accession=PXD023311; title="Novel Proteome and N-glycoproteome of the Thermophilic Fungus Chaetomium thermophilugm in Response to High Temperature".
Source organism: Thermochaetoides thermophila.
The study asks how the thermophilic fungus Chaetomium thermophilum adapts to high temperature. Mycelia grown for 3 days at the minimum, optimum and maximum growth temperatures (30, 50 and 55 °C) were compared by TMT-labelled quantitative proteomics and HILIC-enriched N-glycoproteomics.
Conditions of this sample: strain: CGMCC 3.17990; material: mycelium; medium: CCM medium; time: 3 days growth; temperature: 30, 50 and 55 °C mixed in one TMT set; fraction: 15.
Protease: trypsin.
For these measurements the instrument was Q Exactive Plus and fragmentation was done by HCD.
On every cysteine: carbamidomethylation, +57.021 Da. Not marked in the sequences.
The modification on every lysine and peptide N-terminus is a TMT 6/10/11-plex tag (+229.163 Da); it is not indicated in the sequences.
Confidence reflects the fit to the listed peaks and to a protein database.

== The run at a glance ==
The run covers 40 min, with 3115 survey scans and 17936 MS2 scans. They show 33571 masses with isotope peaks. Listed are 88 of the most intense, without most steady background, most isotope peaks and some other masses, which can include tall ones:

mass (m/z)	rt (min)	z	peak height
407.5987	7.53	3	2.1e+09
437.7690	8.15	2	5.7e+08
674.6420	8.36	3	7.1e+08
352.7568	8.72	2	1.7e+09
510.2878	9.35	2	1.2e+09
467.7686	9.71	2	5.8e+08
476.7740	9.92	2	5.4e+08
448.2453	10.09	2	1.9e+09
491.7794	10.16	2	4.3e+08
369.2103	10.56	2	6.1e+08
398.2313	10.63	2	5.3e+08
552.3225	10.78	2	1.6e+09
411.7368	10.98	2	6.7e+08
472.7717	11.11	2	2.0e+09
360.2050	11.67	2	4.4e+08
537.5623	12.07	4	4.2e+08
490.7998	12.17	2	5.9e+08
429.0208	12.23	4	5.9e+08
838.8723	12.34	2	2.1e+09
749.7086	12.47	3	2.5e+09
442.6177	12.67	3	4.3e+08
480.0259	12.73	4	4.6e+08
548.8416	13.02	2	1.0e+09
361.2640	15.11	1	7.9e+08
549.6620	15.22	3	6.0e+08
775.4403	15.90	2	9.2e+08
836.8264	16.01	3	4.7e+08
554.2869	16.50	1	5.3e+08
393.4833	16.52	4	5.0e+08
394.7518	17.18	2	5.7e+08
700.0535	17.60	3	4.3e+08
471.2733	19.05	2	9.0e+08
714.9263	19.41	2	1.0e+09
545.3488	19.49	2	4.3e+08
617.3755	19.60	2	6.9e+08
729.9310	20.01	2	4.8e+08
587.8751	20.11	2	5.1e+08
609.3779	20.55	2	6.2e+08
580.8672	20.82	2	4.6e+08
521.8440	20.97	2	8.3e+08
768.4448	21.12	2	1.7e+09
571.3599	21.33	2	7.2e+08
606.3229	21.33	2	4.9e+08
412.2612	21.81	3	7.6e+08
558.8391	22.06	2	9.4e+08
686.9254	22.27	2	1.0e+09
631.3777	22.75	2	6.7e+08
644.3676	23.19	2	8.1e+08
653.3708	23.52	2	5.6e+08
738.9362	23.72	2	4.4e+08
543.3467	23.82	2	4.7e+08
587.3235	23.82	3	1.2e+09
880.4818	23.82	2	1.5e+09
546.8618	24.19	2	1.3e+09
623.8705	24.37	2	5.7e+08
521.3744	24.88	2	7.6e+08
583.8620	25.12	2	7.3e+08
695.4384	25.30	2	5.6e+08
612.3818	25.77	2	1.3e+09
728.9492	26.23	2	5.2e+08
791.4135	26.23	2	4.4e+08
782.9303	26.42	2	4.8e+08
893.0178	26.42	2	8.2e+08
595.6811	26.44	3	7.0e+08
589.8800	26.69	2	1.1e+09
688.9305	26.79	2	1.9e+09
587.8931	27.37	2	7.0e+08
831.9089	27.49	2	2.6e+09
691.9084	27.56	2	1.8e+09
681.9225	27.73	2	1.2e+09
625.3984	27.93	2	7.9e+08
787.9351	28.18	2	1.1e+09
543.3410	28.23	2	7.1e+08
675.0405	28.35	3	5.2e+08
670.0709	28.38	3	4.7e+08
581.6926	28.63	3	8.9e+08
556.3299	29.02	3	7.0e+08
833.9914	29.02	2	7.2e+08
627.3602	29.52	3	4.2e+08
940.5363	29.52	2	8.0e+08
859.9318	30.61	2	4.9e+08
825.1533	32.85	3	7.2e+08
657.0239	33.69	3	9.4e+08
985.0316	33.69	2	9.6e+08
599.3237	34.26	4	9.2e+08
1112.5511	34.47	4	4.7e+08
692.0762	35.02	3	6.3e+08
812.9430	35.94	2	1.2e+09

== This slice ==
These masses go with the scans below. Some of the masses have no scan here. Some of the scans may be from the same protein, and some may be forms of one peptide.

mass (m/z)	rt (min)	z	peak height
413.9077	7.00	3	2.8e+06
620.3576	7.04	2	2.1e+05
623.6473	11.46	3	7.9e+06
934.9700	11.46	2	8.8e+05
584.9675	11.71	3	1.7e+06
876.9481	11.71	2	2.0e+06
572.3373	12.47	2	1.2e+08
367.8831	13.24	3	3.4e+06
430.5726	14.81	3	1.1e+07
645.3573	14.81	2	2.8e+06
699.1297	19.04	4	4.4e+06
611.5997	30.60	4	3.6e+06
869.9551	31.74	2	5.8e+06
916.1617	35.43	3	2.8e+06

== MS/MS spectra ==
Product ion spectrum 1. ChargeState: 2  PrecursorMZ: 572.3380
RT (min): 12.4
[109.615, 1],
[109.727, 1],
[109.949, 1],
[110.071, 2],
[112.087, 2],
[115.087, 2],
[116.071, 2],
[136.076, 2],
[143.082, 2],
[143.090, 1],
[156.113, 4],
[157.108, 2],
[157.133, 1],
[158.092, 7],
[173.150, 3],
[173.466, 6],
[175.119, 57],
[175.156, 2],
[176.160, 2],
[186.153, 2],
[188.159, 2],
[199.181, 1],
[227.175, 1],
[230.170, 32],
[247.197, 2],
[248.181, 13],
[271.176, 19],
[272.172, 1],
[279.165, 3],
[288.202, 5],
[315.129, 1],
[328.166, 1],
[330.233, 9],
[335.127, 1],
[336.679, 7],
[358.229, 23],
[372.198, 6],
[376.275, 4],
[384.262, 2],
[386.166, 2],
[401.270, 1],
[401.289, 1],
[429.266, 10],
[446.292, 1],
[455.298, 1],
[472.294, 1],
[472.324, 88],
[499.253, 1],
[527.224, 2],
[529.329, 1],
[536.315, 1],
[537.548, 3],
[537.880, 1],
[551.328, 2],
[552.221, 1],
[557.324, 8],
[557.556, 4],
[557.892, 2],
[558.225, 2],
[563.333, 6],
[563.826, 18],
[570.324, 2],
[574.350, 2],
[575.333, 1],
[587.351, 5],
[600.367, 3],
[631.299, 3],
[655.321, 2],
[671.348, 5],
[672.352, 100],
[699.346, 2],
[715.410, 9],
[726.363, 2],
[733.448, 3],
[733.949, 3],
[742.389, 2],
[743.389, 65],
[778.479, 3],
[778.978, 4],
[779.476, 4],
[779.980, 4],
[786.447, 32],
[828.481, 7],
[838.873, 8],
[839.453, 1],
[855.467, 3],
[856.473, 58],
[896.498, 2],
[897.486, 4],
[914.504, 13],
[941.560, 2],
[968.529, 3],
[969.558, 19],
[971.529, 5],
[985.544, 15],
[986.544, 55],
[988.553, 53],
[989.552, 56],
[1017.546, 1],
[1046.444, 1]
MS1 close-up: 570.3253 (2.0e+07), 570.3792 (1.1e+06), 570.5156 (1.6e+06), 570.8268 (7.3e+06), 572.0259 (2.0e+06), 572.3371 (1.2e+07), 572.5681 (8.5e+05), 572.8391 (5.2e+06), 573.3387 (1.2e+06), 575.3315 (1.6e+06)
Explained peaks: y1 +R (175.12) | y2 +I (288.20) | y3 +I (401.29) | y4 +A (472.32) | y5 +D (587.35) | y6 +Q (715.41) | y7 +A (786.45) | b1 +Q (358.23) | b2 +A (429.27) | b3 +Q (557.32) | b4 +D (672.35) | b5 +A (743.39) | b6 +I (856.47) | b7 +I (969.56) | y1-H2O (157.11) | y1-NH3 (158.09) | y2-NH3 (271.18) | y3-NH3 (384.26) | y4-NH3 (455.30) | y5-NH3 (570.32) | b4-NH3 (655.32) | b5-NH3 (726.36) | b6-NH3 (839.45) | a1 (330.23) | a2 (401.27) | a3 (529.33) | a6 (828.48) | a7 (941.56) | precursor-H2O++ (563.33) | precursor-NH3++ (563.83) | internal II-CO (199.18) | internal II (227.18) | internal AQD (315.13) | internal AQDA (386.17) | immonium R-NH3 (112.09) | cleaved tag (230.17)
Possible identities: {"QAQDAIIR": "99%"}

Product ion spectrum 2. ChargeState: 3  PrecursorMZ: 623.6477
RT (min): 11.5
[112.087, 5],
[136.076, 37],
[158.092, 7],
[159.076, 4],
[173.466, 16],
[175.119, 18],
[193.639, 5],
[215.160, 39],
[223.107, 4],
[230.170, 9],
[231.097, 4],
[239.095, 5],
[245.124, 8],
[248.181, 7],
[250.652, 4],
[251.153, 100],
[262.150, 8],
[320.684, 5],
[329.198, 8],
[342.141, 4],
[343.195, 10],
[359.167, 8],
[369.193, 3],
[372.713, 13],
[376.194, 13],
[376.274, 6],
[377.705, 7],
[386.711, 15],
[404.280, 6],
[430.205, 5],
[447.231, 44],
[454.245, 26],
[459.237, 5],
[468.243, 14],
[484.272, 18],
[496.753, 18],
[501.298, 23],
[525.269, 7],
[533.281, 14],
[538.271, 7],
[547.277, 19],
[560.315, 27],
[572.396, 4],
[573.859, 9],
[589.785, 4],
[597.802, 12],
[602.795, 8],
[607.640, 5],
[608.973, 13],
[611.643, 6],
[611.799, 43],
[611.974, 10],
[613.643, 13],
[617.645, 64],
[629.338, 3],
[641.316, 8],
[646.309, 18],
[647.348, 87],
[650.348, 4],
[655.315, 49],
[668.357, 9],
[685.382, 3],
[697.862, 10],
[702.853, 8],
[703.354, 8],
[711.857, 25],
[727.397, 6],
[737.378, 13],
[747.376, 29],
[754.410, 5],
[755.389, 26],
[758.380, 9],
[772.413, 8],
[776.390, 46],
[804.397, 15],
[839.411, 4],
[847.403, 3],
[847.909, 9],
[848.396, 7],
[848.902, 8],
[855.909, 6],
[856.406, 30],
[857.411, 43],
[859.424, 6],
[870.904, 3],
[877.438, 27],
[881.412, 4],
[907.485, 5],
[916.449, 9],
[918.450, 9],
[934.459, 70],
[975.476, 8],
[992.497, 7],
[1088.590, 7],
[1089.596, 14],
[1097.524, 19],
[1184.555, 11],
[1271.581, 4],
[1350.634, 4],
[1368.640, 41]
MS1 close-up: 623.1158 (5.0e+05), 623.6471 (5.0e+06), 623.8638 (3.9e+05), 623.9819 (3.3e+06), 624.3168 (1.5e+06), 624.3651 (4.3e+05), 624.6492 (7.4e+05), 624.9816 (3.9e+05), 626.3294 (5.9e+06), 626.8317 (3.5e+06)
Explained peaks: y1 +R (175.12) | y2 +S (262.15) | y3 +N (376.19) | y4 +A (447.23) | y5 +L (560.32) | y6 +S (647.35) | y7 +E (776.39) | y8 +T (877.44) | y9 +G (934.46) | y10 +Y (1097.52) | y11 +S (1184.56) | y12 +S (1271.58) | y13 +P (1368.64) | b1++ +R (193.64) | b2 +D (501.30) | b2++ (251.15) | b4 +PS (685.38) | b4++ (343.20) | b5 +S (772.41) | b5++ (386.71) | b6++ +Y (468.24) | b7 +G (992.50) | b7++ (496.75) | b8++ +T (547.28) | b9++ +E (611.80) | b10++ +S (655.32) | b11++ +L (711.86) | b12++ +A (747.38) | b13++ +N (804.40) | b14++ +S (847.91) | y1-NH3 (158.09) | y2-NH3 (245.12) | y3-NH3 (359.17) | y4-NH3 (430.21) | y6-H2O (629.34) | y7-H2O (758.38) | y8-H2O (859.42) | y9-H2O (916.45) | y13-H2O (1350.63) | b2-NH3 (484.27) | b4-NH3 (668.36) | b5-H2O (754.41) | b5-NH3 (755.39) | b5-H2O++ (377.71) | b6-NH3 (918.45) | b6-H2O++ (459.24) | b7-NH3 (975.48) | b8-H2O++ (538.27) | b9-H2O++ (602.80) | b10-H2O++ (646.31) | b11-H2O++ (702.85) | precursor-H2O+++ (617.65) | internal GT (159.08) | internal TE (231.10) | immonium R-NH3 (112.09) | immonium Y (136.08) | cleaved tag (230.17) | b11-H2O++ isotope (703.35)
Possible identities: {"RDPSSYGTESLANSR": "99%"}

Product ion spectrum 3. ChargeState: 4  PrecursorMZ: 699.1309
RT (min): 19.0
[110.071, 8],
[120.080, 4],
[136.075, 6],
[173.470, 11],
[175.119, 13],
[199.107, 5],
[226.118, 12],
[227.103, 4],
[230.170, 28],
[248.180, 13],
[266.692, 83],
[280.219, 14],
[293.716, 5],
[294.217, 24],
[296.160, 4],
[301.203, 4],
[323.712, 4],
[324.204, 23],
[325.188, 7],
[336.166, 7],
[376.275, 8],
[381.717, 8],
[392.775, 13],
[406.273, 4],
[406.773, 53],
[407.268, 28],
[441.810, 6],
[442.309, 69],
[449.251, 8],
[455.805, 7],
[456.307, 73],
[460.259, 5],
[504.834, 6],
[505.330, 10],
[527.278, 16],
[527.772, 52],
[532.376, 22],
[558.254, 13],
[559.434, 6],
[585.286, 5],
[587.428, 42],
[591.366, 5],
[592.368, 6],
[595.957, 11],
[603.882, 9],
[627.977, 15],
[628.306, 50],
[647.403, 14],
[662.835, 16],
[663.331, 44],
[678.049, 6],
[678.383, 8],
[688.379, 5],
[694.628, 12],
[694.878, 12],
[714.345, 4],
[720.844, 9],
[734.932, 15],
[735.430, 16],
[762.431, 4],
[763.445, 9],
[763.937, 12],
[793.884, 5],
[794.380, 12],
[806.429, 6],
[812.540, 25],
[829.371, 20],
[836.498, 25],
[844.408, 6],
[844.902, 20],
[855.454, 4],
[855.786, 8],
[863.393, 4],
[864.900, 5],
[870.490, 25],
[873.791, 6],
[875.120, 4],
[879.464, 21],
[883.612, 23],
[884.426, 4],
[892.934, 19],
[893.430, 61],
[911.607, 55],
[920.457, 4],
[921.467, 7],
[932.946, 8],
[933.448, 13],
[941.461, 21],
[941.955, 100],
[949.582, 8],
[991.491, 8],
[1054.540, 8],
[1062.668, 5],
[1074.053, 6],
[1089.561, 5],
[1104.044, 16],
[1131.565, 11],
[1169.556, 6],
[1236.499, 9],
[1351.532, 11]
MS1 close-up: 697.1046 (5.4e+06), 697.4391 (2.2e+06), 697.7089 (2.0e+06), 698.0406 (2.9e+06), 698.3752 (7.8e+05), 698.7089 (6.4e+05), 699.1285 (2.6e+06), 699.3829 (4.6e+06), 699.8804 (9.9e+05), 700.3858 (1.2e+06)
Explained peaks: y1 +R (175.12) | y2 +K (532.38) | y2++ (266.69) | y3 +N(deam) (647.40) | y3++ (324.20) | y4 +D (762.43) | y4++ (381.72) | y6 +YE (1054.54) | y6++ (527.77) | y7 +D (1169.56) | y7++ (585.29) | y9++ +GV (663.33) | y10++ +D (720.84) | y11++ +F (794.38) | y12++ +T (844.90) | y13++ +P (893.43) | y13+++ (595.96) | y14++ +P (941.96) | y14+++ (628.31) | y15++ +V (991.49) | y17++ +PQ (1104.04) | b1 +K (587.43) | b1++ (294.22) | b3 +PQ (812.54) | b3++ (406.77) | b4 +V (911.61) | b4++ (456.31) | b5++ +P (504.83) | b7++ +PT (603.88) | b9++ +FD (734.93) | b10++ +G (763.45) | b12++ +VD (870.49) | b15++ +YED (1074.05) | b16++ +N(deam) (1131.57) | y13-H2O++ (884.43) | y14-H2O++ (932.95) | y14-NH3++ (933.45) | a1 (559.43) | a4 (883.61) | precursor-H2O++++ (694.63) | precursor-NH3++++ (694.88) | internal PT (199.11) | internal PQ (226.12) | internal PPT (296.16) | internal PQV (325.19) | internal PPTFD (558.25) | immonium F (120.08) | immonium Y (136.08) | cleaved tag (230.17) | b9++ isotope (735.43)
Possible identities: {"KPQVPPTFDGVDYEDN(deam)KR": "99%"}

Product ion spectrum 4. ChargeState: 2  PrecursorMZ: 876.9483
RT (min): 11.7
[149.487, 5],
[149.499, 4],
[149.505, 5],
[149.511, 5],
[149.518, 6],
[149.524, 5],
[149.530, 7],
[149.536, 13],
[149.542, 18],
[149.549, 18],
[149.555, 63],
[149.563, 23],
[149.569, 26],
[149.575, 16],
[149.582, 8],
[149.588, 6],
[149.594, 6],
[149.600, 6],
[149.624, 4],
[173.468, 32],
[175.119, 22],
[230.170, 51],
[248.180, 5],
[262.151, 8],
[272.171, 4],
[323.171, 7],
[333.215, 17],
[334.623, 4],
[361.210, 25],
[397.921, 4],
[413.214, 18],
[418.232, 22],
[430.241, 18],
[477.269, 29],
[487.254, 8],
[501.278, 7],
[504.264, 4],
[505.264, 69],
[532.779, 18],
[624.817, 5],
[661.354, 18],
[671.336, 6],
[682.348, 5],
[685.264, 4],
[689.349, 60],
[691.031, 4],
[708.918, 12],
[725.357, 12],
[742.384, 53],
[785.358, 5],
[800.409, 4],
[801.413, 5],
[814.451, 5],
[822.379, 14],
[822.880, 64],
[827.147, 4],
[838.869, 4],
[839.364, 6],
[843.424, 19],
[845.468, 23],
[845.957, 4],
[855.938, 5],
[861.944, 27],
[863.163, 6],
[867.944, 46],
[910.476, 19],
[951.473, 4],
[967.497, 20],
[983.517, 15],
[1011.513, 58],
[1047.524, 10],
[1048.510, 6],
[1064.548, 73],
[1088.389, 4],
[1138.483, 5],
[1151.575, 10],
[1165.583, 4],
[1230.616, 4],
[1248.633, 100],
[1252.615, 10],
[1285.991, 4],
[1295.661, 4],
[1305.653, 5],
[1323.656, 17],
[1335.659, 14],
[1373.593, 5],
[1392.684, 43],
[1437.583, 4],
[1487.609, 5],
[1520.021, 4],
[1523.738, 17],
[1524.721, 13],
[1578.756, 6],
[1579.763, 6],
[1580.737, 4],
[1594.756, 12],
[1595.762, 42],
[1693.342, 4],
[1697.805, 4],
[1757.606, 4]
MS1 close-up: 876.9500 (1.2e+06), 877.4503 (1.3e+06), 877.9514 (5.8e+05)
Explained peaks: y1 +R (175.12) | y2 +S (262.15) | y4 +PA (430.24) | y5 +A (501.28) | y8 +PGS (742.38) | y10 +PA (910.48) | y11 +G (967.50) | y12 +P (1064.55) | y12++ (532.78) | y13 +S (1151.58) | y14 +P (1248.63) | y14++ (624.82) | y15 +S (1335.66) | y16 +G (1392.68) | b1 +M (361.21) | b2 +G (418.23) | b3 +S (505.26) | b5 +PS (689.35) | b7 +PG (843.42) | b9 +PA (1011.51) | b11 +PG (1165.58) | b12 +S (1252.62) | b13 +A (1323.66) | y4-NH3 (413.21) | y8-NH3 (725.36) | y12-NH3 (1047.52) | y14-H2O (1230.62) | b3-H2O (487.25) | b5-H2O (671.34) | b13-H2O (1305.65) | a1 (333.22) | a3 (477.27) | a5 (661.35) | a9 (983.52) | a13 (1295.66) | precursor-H2O++ (867.94) | internal PGPA (323.17) | cleaved tag (230.17)
Possible identities: {"MGSPSPGPAPGSAPASR": "99%"}

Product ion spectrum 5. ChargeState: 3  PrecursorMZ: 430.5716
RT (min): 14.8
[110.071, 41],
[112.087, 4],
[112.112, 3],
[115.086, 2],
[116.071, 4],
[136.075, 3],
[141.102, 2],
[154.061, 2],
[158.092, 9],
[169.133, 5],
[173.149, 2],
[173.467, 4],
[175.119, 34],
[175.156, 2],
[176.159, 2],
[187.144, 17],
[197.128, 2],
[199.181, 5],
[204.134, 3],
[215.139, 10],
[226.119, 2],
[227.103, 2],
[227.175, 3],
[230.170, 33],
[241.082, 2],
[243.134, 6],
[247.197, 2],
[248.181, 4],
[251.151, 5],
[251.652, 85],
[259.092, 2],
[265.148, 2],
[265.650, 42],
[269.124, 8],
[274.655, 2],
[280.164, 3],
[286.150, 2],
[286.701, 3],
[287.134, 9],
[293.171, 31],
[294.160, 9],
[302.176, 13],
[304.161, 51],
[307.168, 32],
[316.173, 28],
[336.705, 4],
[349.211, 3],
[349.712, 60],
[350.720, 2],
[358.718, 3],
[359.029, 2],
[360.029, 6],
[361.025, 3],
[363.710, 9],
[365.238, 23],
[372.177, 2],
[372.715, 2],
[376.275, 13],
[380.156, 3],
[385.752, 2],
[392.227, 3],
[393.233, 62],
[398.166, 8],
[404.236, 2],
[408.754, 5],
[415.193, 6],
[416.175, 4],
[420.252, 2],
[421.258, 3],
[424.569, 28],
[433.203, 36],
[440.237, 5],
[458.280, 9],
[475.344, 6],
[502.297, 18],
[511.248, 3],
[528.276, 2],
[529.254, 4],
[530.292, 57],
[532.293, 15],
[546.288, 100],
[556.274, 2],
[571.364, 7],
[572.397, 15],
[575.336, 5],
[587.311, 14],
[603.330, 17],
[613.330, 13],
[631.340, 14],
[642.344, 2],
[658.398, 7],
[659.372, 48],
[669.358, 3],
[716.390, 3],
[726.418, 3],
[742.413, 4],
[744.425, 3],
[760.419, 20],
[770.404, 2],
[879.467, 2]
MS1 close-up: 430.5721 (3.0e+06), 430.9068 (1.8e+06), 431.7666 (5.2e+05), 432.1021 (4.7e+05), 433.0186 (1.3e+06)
Explained peaks: y1 +R (175.12) | y2 +E (304.16) | y3 +E (433.20) | y4 +L (546.29) | y5 +L (659.37) | y6 +T (760.42) | b1 +Y (393.23) | b2 +H (530.29) | b2++ (265.65) | b3 +T (631.34) | b3++ (316.17) | b4 +L (744.43) | b4++ (372.72) | y1-NH3 (158.09) | y2-H2O (286.15) | y2-NH3 (287.13) | y3-H2O (415.19) | y3-NH3 (416.18) | y4-H2O (528.28) | y5-NH3 (642.34) | y6-H2O (742.41) | y7-H2O (879.47) | y7-H2O++ (440.24) | b3-H2O (613.33) | b3-H2O++ (307.17) | b4-H2O (726.42) | b4-H2O++ (363.71) | b5-H2O++ (420.25) | a1 (365.24) | a2 (502.30) | precursor-H2O+++ (424.57) | internal TL-CO (187.14) | internal TL-H2O (197.13) | internal LL-CO (199.18) | internal TL (215.14) | internal LL (227.18) | internal EE-H2O (241.08) | internal LE (243.13) | internal EE (259.09) | internal LEE (372.18) | immonium H (110.07) | immonium R-NH3 (112.09) | immonium Y (136.08) | cleaved tag (230.17)
Possible identities: {"YHTLLEER": "99%"}

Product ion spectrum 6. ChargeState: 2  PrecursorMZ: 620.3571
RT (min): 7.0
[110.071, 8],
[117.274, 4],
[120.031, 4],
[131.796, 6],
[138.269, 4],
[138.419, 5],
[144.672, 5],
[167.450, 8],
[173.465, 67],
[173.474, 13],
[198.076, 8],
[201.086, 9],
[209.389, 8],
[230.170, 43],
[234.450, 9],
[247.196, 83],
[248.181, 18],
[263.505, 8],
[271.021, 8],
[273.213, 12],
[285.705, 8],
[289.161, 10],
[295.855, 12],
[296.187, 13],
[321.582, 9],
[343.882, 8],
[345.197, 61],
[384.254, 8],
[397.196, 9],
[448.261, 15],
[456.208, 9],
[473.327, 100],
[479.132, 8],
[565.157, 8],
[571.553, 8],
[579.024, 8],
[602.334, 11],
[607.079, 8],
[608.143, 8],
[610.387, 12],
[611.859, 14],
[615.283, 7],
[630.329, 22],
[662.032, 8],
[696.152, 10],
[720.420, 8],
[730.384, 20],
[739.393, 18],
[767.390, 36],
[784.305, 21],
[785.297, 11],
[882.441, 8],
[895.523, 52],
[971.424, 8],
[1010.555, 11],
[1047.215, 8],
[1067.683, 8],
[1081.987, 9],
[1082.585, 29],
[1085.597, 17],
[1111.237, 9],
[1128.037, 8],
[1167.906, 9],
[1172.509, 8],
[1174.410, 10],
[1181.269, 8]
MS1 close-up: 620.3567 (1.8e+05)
Explained peaks: y2 +PK (473.33) | y3 +H (610.39) | y6 +PTS (895.52) | y6++ (448.26) | b1 +D (345.20) | b4 +PTS (630.33) | b5 +H (767.39) | a4 (602.33) | a5 (739.39) | immonium H (110.07) | cleaved tag (230.17)
Possible identities: {"DPTSHPK": "55%"}

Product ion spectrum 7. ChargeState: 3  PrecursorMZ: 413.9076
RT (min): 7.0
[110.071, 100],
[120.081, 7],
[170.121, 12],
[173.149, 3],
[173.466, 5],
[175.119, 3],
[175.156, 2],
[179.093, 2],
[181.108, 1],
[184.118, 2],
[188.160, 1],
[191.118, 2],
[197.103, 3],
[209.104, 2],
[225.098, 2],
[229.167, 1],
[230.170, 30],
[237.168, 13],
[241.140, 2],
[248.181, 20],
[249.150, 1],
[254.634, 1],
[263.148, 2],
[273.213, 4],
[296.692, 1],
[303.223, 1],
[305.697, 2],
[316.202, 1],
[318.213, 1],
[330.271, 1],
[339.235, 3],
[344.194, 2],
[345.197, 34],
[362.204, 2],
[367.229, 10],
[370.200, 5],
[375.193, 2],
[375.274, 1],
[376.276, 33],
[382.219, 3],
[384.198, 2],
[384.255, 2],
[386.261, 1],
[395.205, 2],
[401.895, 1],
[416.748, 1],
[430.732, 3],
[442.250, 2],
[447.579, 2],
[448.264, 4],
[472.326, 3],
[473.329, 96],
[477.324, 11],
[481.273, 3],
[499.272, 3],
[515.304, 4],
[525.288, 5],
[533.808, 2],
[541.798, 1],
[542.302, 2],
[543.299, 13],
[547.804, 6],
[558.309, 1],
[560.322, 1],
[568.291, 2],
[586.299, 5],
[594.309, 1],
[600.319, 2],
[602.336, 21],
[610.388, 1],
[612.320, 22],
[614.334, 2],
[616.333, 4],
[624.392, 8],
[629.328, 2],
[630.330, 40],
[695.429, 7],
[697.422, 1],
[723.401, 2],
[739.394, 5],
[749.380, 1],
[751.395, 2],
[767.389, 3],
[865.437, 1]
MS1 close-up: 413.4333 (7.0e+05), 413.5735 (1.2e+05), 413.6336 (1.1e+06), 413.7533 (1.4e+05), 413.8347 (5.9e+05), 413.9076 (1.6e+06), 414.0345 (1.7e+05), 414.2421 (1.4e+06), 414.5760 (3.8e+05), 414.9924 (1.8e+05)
Explained peaks: y1 +K (376.28) | y2 +P (473.33) | y2++ (237.17) | y3 +H (610.39) | y3++ (305.70) | y4 +S (697.42) | y6++ +PT (448.26) | b1 +D (345.20) | b2 +P (442.25) | b3 +T (543.30) | b4 +S (630.33) | b5 +H (767.39) | b5++ (384.20) | b3-H2O (525.29) | b4-H2O (612.32) | b5-H2O (749.38) | b5-H2O++ (375.19) | a3 (515.30) | a4 (602.34) | a5 (739.39) | internal SH-CO (197.10) | internal SH (225.10) | immonium H (110.07) | cleaved tag (230.17)
Possible identities: {"DPTSHPK": "99%"}

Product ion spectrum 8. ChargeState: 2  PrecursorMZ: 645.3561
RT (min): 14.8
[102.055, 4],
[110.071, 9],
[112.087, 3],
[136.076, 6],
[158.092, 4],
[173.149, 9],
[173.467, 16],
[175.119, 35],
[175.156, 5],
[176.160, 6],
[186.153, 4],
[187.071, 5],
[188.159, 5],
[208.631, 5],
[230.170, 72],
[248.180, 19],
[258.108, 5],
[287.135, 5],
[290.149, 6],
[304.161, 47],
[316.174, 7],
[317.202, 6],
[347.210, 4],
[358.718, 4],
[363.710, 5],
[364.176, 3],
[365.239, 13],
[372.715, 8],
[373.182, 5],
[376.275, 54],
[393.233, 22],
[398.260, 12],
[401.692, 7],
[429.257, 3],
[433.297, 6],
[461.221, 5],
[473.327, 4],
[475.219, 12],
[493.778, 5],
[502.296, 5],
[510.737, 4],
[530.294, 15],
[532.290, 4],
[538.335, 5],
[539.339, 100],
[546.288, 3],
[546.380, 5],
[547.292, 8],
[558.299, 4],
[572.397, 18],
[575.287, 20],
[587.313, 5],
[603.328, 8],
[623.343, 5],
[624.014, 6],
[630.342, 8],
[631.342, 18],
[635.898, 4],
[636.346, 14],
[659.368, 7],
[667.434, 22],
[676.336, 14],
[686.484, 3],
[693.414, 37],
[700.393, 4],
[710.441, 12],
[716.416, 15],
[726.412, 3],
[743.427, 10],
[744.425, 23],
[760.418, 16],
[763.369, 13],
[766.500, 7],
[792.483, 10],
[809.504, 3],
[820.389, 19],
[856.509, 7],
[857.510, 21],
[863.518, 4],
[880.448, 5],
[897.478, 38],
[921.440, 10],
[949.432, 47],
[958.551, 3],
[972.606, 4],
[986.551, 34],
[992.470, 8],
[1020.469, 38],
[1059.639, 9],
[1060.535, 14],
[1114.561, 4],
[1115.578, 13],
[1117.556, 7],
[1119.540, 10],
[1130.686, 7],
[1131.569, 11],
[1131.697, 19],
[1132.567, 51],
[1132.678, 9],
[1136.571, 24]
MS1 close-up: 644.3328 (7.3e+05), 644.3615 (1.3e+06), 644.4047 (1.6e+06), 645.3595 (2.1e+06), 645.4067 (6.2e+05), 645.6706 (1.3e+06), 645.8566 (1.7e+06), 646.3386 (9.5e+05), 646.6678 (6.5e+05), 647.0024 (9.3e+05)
Same neutral mass as scan 5, at another charge and at about the same time. Shared peaks include that scan's b3, b4, b4++, y1, y2, y4, y5 and y6.
Explained peaks: y1 +R (175.12) | y2 +E (304.16) | y4 +LE (546.29) | y5 +L (659.37) | y6 +T (760.42) | y7 +H (897.48) | b1 +Y (393.23) | b2 +H (530.29) | b3 +T (631.34) | b4 +L (744.43) | b4++ (372.72) | b5 +L (857.51) | b5++ (429.26) | b6 +E (986.55) | b6++ (493.78) | b7++ +E (558.30) | y1-NH3 (158.09) | y2-NH3 (287.14) | y7-NH3 (880.45) | b4-H2O (726.41) | b4-H2O++ (363.71) | a1 (365.24) | a2 (502.30) | a6 (958.55) | precursor-H2O++ (636.35) | immonium E (102.06) | immonium H (110.07) | immonium R-NH3 (112.09) | immonium Y (136.08) | cleaved tag (230.17)
Possible identities: {"YHTLLEER": "99%"}

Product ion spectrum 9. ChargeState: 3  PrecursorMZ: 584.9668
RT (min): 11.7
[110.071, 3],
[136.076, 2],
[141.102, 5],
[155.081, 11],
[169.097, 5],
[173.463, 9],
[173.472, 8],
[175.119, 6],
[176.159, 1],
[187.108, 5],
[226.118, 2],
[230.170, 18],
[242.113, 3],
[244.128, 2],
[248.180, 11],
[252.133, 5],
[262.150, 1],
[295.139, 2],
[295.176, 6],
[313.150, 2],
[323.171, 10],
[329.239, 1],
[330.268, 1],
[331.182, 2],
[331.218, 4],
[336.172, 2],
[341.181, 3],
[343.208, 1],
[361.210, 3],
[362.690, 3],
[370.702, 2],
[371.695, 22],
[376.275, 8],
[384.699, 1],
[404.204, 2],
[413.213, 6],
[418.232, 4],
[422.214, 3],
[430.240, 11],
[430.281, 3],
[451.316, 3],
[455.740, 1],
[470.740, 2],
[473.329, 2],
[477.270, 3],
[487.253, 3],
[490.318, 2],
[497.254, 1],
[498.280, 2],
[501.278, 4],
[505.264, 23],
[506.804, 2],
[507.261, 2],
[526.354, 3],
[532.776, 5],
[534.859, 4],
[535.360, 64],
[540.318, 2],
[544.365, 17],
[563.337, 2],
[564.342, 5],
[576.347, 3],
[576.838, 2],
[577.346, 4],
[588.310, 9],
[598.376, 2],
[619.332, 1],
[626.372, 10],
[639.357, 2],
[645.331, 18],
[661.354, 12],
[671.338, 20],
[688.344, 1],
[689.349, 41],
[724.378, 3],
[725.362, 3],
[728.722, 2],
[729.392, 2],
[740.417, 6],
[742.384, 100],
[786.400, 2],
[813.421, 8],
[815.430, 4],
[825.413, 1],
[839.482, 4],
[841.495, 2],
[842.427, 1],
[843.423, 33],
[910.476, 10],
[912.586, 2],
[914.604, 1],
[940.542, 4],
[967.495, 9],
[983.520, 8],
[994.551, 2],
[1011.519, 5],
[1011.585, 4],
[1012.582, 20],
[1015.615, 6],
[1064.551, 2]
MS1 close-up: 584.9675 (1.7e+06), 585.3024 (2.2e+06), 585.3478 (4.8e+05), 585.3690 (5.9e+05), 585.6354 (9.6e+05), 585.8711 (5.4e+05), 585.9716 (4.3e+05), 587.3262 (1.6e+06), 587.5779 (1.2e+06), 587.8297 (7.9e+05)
Same neutral mass as scan 4, in a different charge state and at about the same time. Shared peaks include that scan's y2, y4, y5, y8, y10, y11, y12 and y12++.
Explained peaks: y1 +R (175.12) | y2 +S (262.15) | y4 +PA (430.24) | y5 +A (501.28) | y6 +S (588.31) | y7 +G (645.33) | y7++ (323.17) | y8 +P (742.38) | y8++ (371.70) | y9 +A (813.42) | y10 +P (910.48) | y10++ (455.74) | y11 +G (967.50) | y12 +P (1064.55) | y12++ (532.78) | b1 +M (361.21) | b2 +G (418.23) | b3 +S (505.26) | b5 +PS (689.35) | b6 +P (786.40) | b7 +G (843.42) | b9 +PA (1011.52) | y4-NH3 (413.21) | y8-H2O (724.38) | y8-NH3 (725.36) | y8-H2O++ (362.69) | b3-H2O (487.25) | b5-H2O (671.34) | b7-H2O (825.41) | a3 (477.27) | a5 (661.35) | a7 (815.43) | a9 (983.52) | internal PA-CO (141.10) | internal PG (155.08) | internal PA (169.10) | internal GPA (226.12) | internal GSP (242.11) | internal PGP (252.13) | internal APGS (313.15) | cleaved tag (230.17)
Possible identities: {"MGSPSPGPAPGSAPASR": "99%"}

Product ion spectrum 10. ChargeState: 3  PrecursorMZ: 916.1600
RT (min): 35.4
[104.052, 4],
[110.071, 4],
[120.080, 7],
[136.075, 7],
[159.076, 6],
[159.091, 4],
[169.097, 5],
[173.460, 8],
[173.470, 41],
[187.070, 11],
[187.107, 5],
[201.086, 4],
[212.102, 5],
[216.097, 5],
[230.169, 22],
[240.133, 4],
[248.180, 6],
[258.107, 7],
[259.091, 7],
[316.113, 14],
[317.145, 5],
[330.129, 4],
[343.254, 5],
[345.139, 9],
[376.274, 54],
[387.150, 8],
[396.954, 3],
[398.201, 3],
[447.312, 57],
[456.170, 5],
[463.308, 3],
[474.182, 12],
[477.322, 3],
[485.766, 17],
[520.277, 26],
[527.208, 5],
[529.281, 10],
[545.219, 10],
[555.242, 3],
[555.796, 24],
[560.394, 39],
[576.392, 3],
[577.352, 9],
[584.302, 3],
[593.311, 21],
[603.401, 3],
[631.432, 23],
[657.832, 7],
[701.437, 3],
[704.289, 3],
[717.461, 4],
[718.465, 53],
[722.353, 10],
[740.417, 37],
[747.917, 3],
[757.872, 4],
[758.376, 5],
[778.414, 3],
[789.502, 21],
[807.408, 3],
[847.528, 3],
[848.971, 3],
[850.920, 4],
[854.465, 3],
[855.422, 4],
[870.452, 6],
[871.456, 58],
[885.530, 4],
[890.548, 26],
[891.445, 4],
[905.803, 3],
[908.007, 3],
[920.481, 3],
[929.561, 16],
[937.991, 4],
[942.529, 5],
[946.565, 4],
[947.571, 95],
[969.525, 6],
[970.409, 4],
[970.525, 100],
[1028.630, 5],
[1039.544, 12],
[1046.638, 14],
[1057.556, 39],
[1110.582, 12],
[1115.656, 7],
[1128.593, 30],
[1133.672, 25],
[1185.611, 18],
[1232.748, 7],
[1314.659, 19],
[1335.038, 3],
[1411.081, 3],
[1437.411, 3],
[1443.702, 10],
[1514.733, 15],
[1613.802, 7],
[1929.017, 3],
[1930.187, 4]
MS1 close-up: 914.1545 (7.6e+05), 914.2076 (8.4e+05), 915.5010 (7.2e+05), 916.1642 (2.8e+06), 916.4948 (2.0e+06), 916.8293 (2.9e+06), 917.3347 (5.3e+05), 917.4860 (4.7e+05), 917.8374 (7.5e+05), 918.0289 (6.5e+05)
Explained peaks: y1 +K (376.27) | y2 +A (447.31) | y3 +L (560.39) | y4 +A (631.43) | y5 +S (718.47) | y6 +A (789.50) | y7 +T (890.55) | y8 +G (947.57) | y9 +V (1046.64) | y10 +S (1133.67) | y11 +V (1232.75) | b1 +L (343.25) | b3 +SF (577.35) | b4 +Y (740.42) | b5 +M (871.46) | b6 +V (970.53) | b7 +S (1057.56) | b8 +A (1128.59) | b9 +G (1185.61) | b10 +E (1314.66) | b11 +E (1443.70) | b12 +A (1514.73) | b13 +V (1613.80) | y5-NH3 (701.44) | y8-H2O (929.56) | y9-H2O (1028.63) | y10-H2O (1115.66) | b7-H2O (1039.54) | b8-H2O (1110.58) | a6 (942.53) | internal SA (159.08) | internal VS-H2O (169.10) | internal GE (187.07) | internal VS (187.11) | internal EA (201.09) | internal SAG (216.10) | internal AGE (258.11) | internal EE (259.09) | internal GEE (316.11) | internal GTAS (317.15) | internal EEA (330.13) | internal SAGE (345.14) | internal AGEE (387.15) | immonium M (104.05) | immonium F (120.08) | immonium Y (136.08) | cleaved tag (230.17)
Possible identities: {"LSFYMVSAGEEAVSVGTASALAK": "99%"}

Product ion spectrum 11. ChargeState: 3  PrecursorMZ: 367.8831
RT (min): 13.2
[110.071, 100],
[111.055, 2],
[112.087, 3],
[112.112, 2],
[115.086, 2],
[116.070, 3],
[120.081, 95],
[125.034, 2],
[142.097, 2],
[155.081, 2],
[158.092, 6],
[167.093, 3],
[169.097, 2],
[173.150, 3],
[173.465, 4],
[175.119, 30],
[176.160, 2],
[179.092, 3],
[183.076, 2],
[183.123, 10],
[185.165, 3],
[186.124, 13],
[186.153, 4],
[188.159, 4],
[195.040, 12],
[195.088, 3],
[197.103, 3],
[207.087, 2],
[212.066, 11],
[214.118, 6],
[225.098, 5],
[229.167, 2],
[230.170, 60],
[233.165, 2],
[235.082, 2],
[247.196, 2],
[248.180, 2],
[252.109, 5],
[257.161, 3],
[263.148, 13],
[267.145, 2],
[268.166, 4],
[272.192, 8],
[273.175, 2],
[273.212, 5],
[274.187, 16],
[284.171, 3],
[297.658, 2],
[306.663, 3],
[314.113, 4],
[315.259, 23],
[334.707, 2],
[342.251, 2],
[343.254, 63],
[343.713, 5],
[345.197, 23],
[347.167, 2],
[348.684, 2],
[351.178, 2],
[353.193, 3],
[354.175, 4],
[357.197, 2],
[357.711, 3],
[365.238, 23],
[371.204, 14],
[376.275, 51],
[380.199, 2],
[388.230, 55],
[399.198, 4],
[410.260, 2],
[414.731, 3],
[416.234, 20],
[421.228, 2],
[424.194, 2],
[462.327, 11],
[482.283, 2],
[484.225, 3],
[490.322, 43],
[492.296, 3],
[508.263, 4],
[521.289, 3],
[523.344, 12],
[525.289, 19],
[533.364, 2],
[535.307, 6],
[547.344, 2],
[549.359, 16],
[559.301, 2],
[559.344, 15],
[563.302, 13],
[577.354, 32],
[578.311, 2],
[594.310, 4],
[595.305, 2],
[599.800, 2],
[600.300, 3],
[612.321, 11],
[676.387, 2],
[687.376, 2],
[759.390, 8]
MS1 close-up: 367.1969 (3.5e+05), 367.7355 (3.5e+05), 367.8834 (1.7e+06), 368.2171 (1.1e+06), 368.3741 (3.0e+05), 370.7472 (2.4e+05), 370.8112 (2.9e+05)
Explained peaks: y1 +R (175.12) | y2 +V (274.19) | y3 +N (388.23) | y4 +H (525.29) | y4++ (263.15) | y5 +S (612.32) | y5++ (306.66) | y6 +F (759.39) | y6++ (380.20) | b1 +L (343.25) | b2 +F (490.32) | b3 +S (577.35) | b4++ +H (357.71) | b5++ +N (414.73) | y1-NH3 (158.09) | y2-NH3 (257.16) | y3-NH3 (371.20) | y4-NH3 (508.26) | y5-H2O (594.31) | y5-H2O++ (297.66) | b3-H2O (559.34) | a1 (315.26) | a2 (462.33) | a3 (549.36) | internal NV-CO (186.12) | internal SH-CO (197.10) | internal SH-H2O (207.09) | internal NV (214.12) | internal SH (225.10) | internal HN (252.11) | internal HNV (351.18) | immonium H (110.07) | immonium R-NH3 (112.09) | immonium F (120.08) | cleaved tag (230.17)
Possible identities: {"LFSHNVR": "99%"}

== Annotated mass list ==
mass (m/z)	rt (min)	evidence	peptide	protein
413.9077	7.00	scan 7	DPTSHPK	AMP deaminase (G0RZJ7)
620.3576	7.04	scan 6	DPTSHPK (uncertain)	AMP deaminase (G0RZJ7), if the peptide is right
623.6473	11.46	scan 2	RDPSSYGTESLANSR	AMP deaminase (G0RZJ7)
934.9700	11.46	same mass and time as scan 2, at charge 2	RDPSSYGTESLANSR	AMP deaminase (G0RZJ7)
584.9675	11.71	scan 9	MGSPSPGPAPGSAPASR	AMP deaminase (G0RZJ7)
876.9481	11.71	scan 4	MGSPSPGPAPGSAPASR	AMP deaminase (G0RZJ7)
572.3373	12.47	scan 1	QAQDAIIR	Uncharacterized protein (G0SEZ1)
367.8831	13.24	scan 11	LFSHNVR	AMP deaminase (G0RZJ7)
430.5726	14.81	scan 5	YHTLLEER	AMP deaminase (G0RZJ7)
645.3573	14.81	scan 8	YHTLLEER	AMP deaminase (G0RZJ7)
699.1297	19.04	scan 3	KPQVPPTFDGVDYEDN(deam)KR	Uncharacterized protein (G0SEZ1)
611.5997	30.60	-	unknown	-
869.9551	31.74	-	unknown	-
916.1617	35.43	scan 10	LSFYMVSAGEEAVSVGTASALAK	2-oxoisovalerate dehydrogenase subunit alpha (G0S8V2)

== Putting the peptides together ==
- Scans 1 and 3: 2 peptides of Uncharacterized protein (CTHT_0060200, G0SEZ1, Chaetomium thermophilum). These scans cover residues 13-30 and 33-40 of its 105 residues.
- Scans 2, 4, 5, 7, 8, 9 and 11: 5 peptides of AMP deaminase (CTHT_0003200, G0RZJ7, Chaetomium thermophilum). These scans cover residues 219-233, 666-672, 710-716, 946-953 and 1015-1031 of its 1142 residues. Scan 6 may belong here too.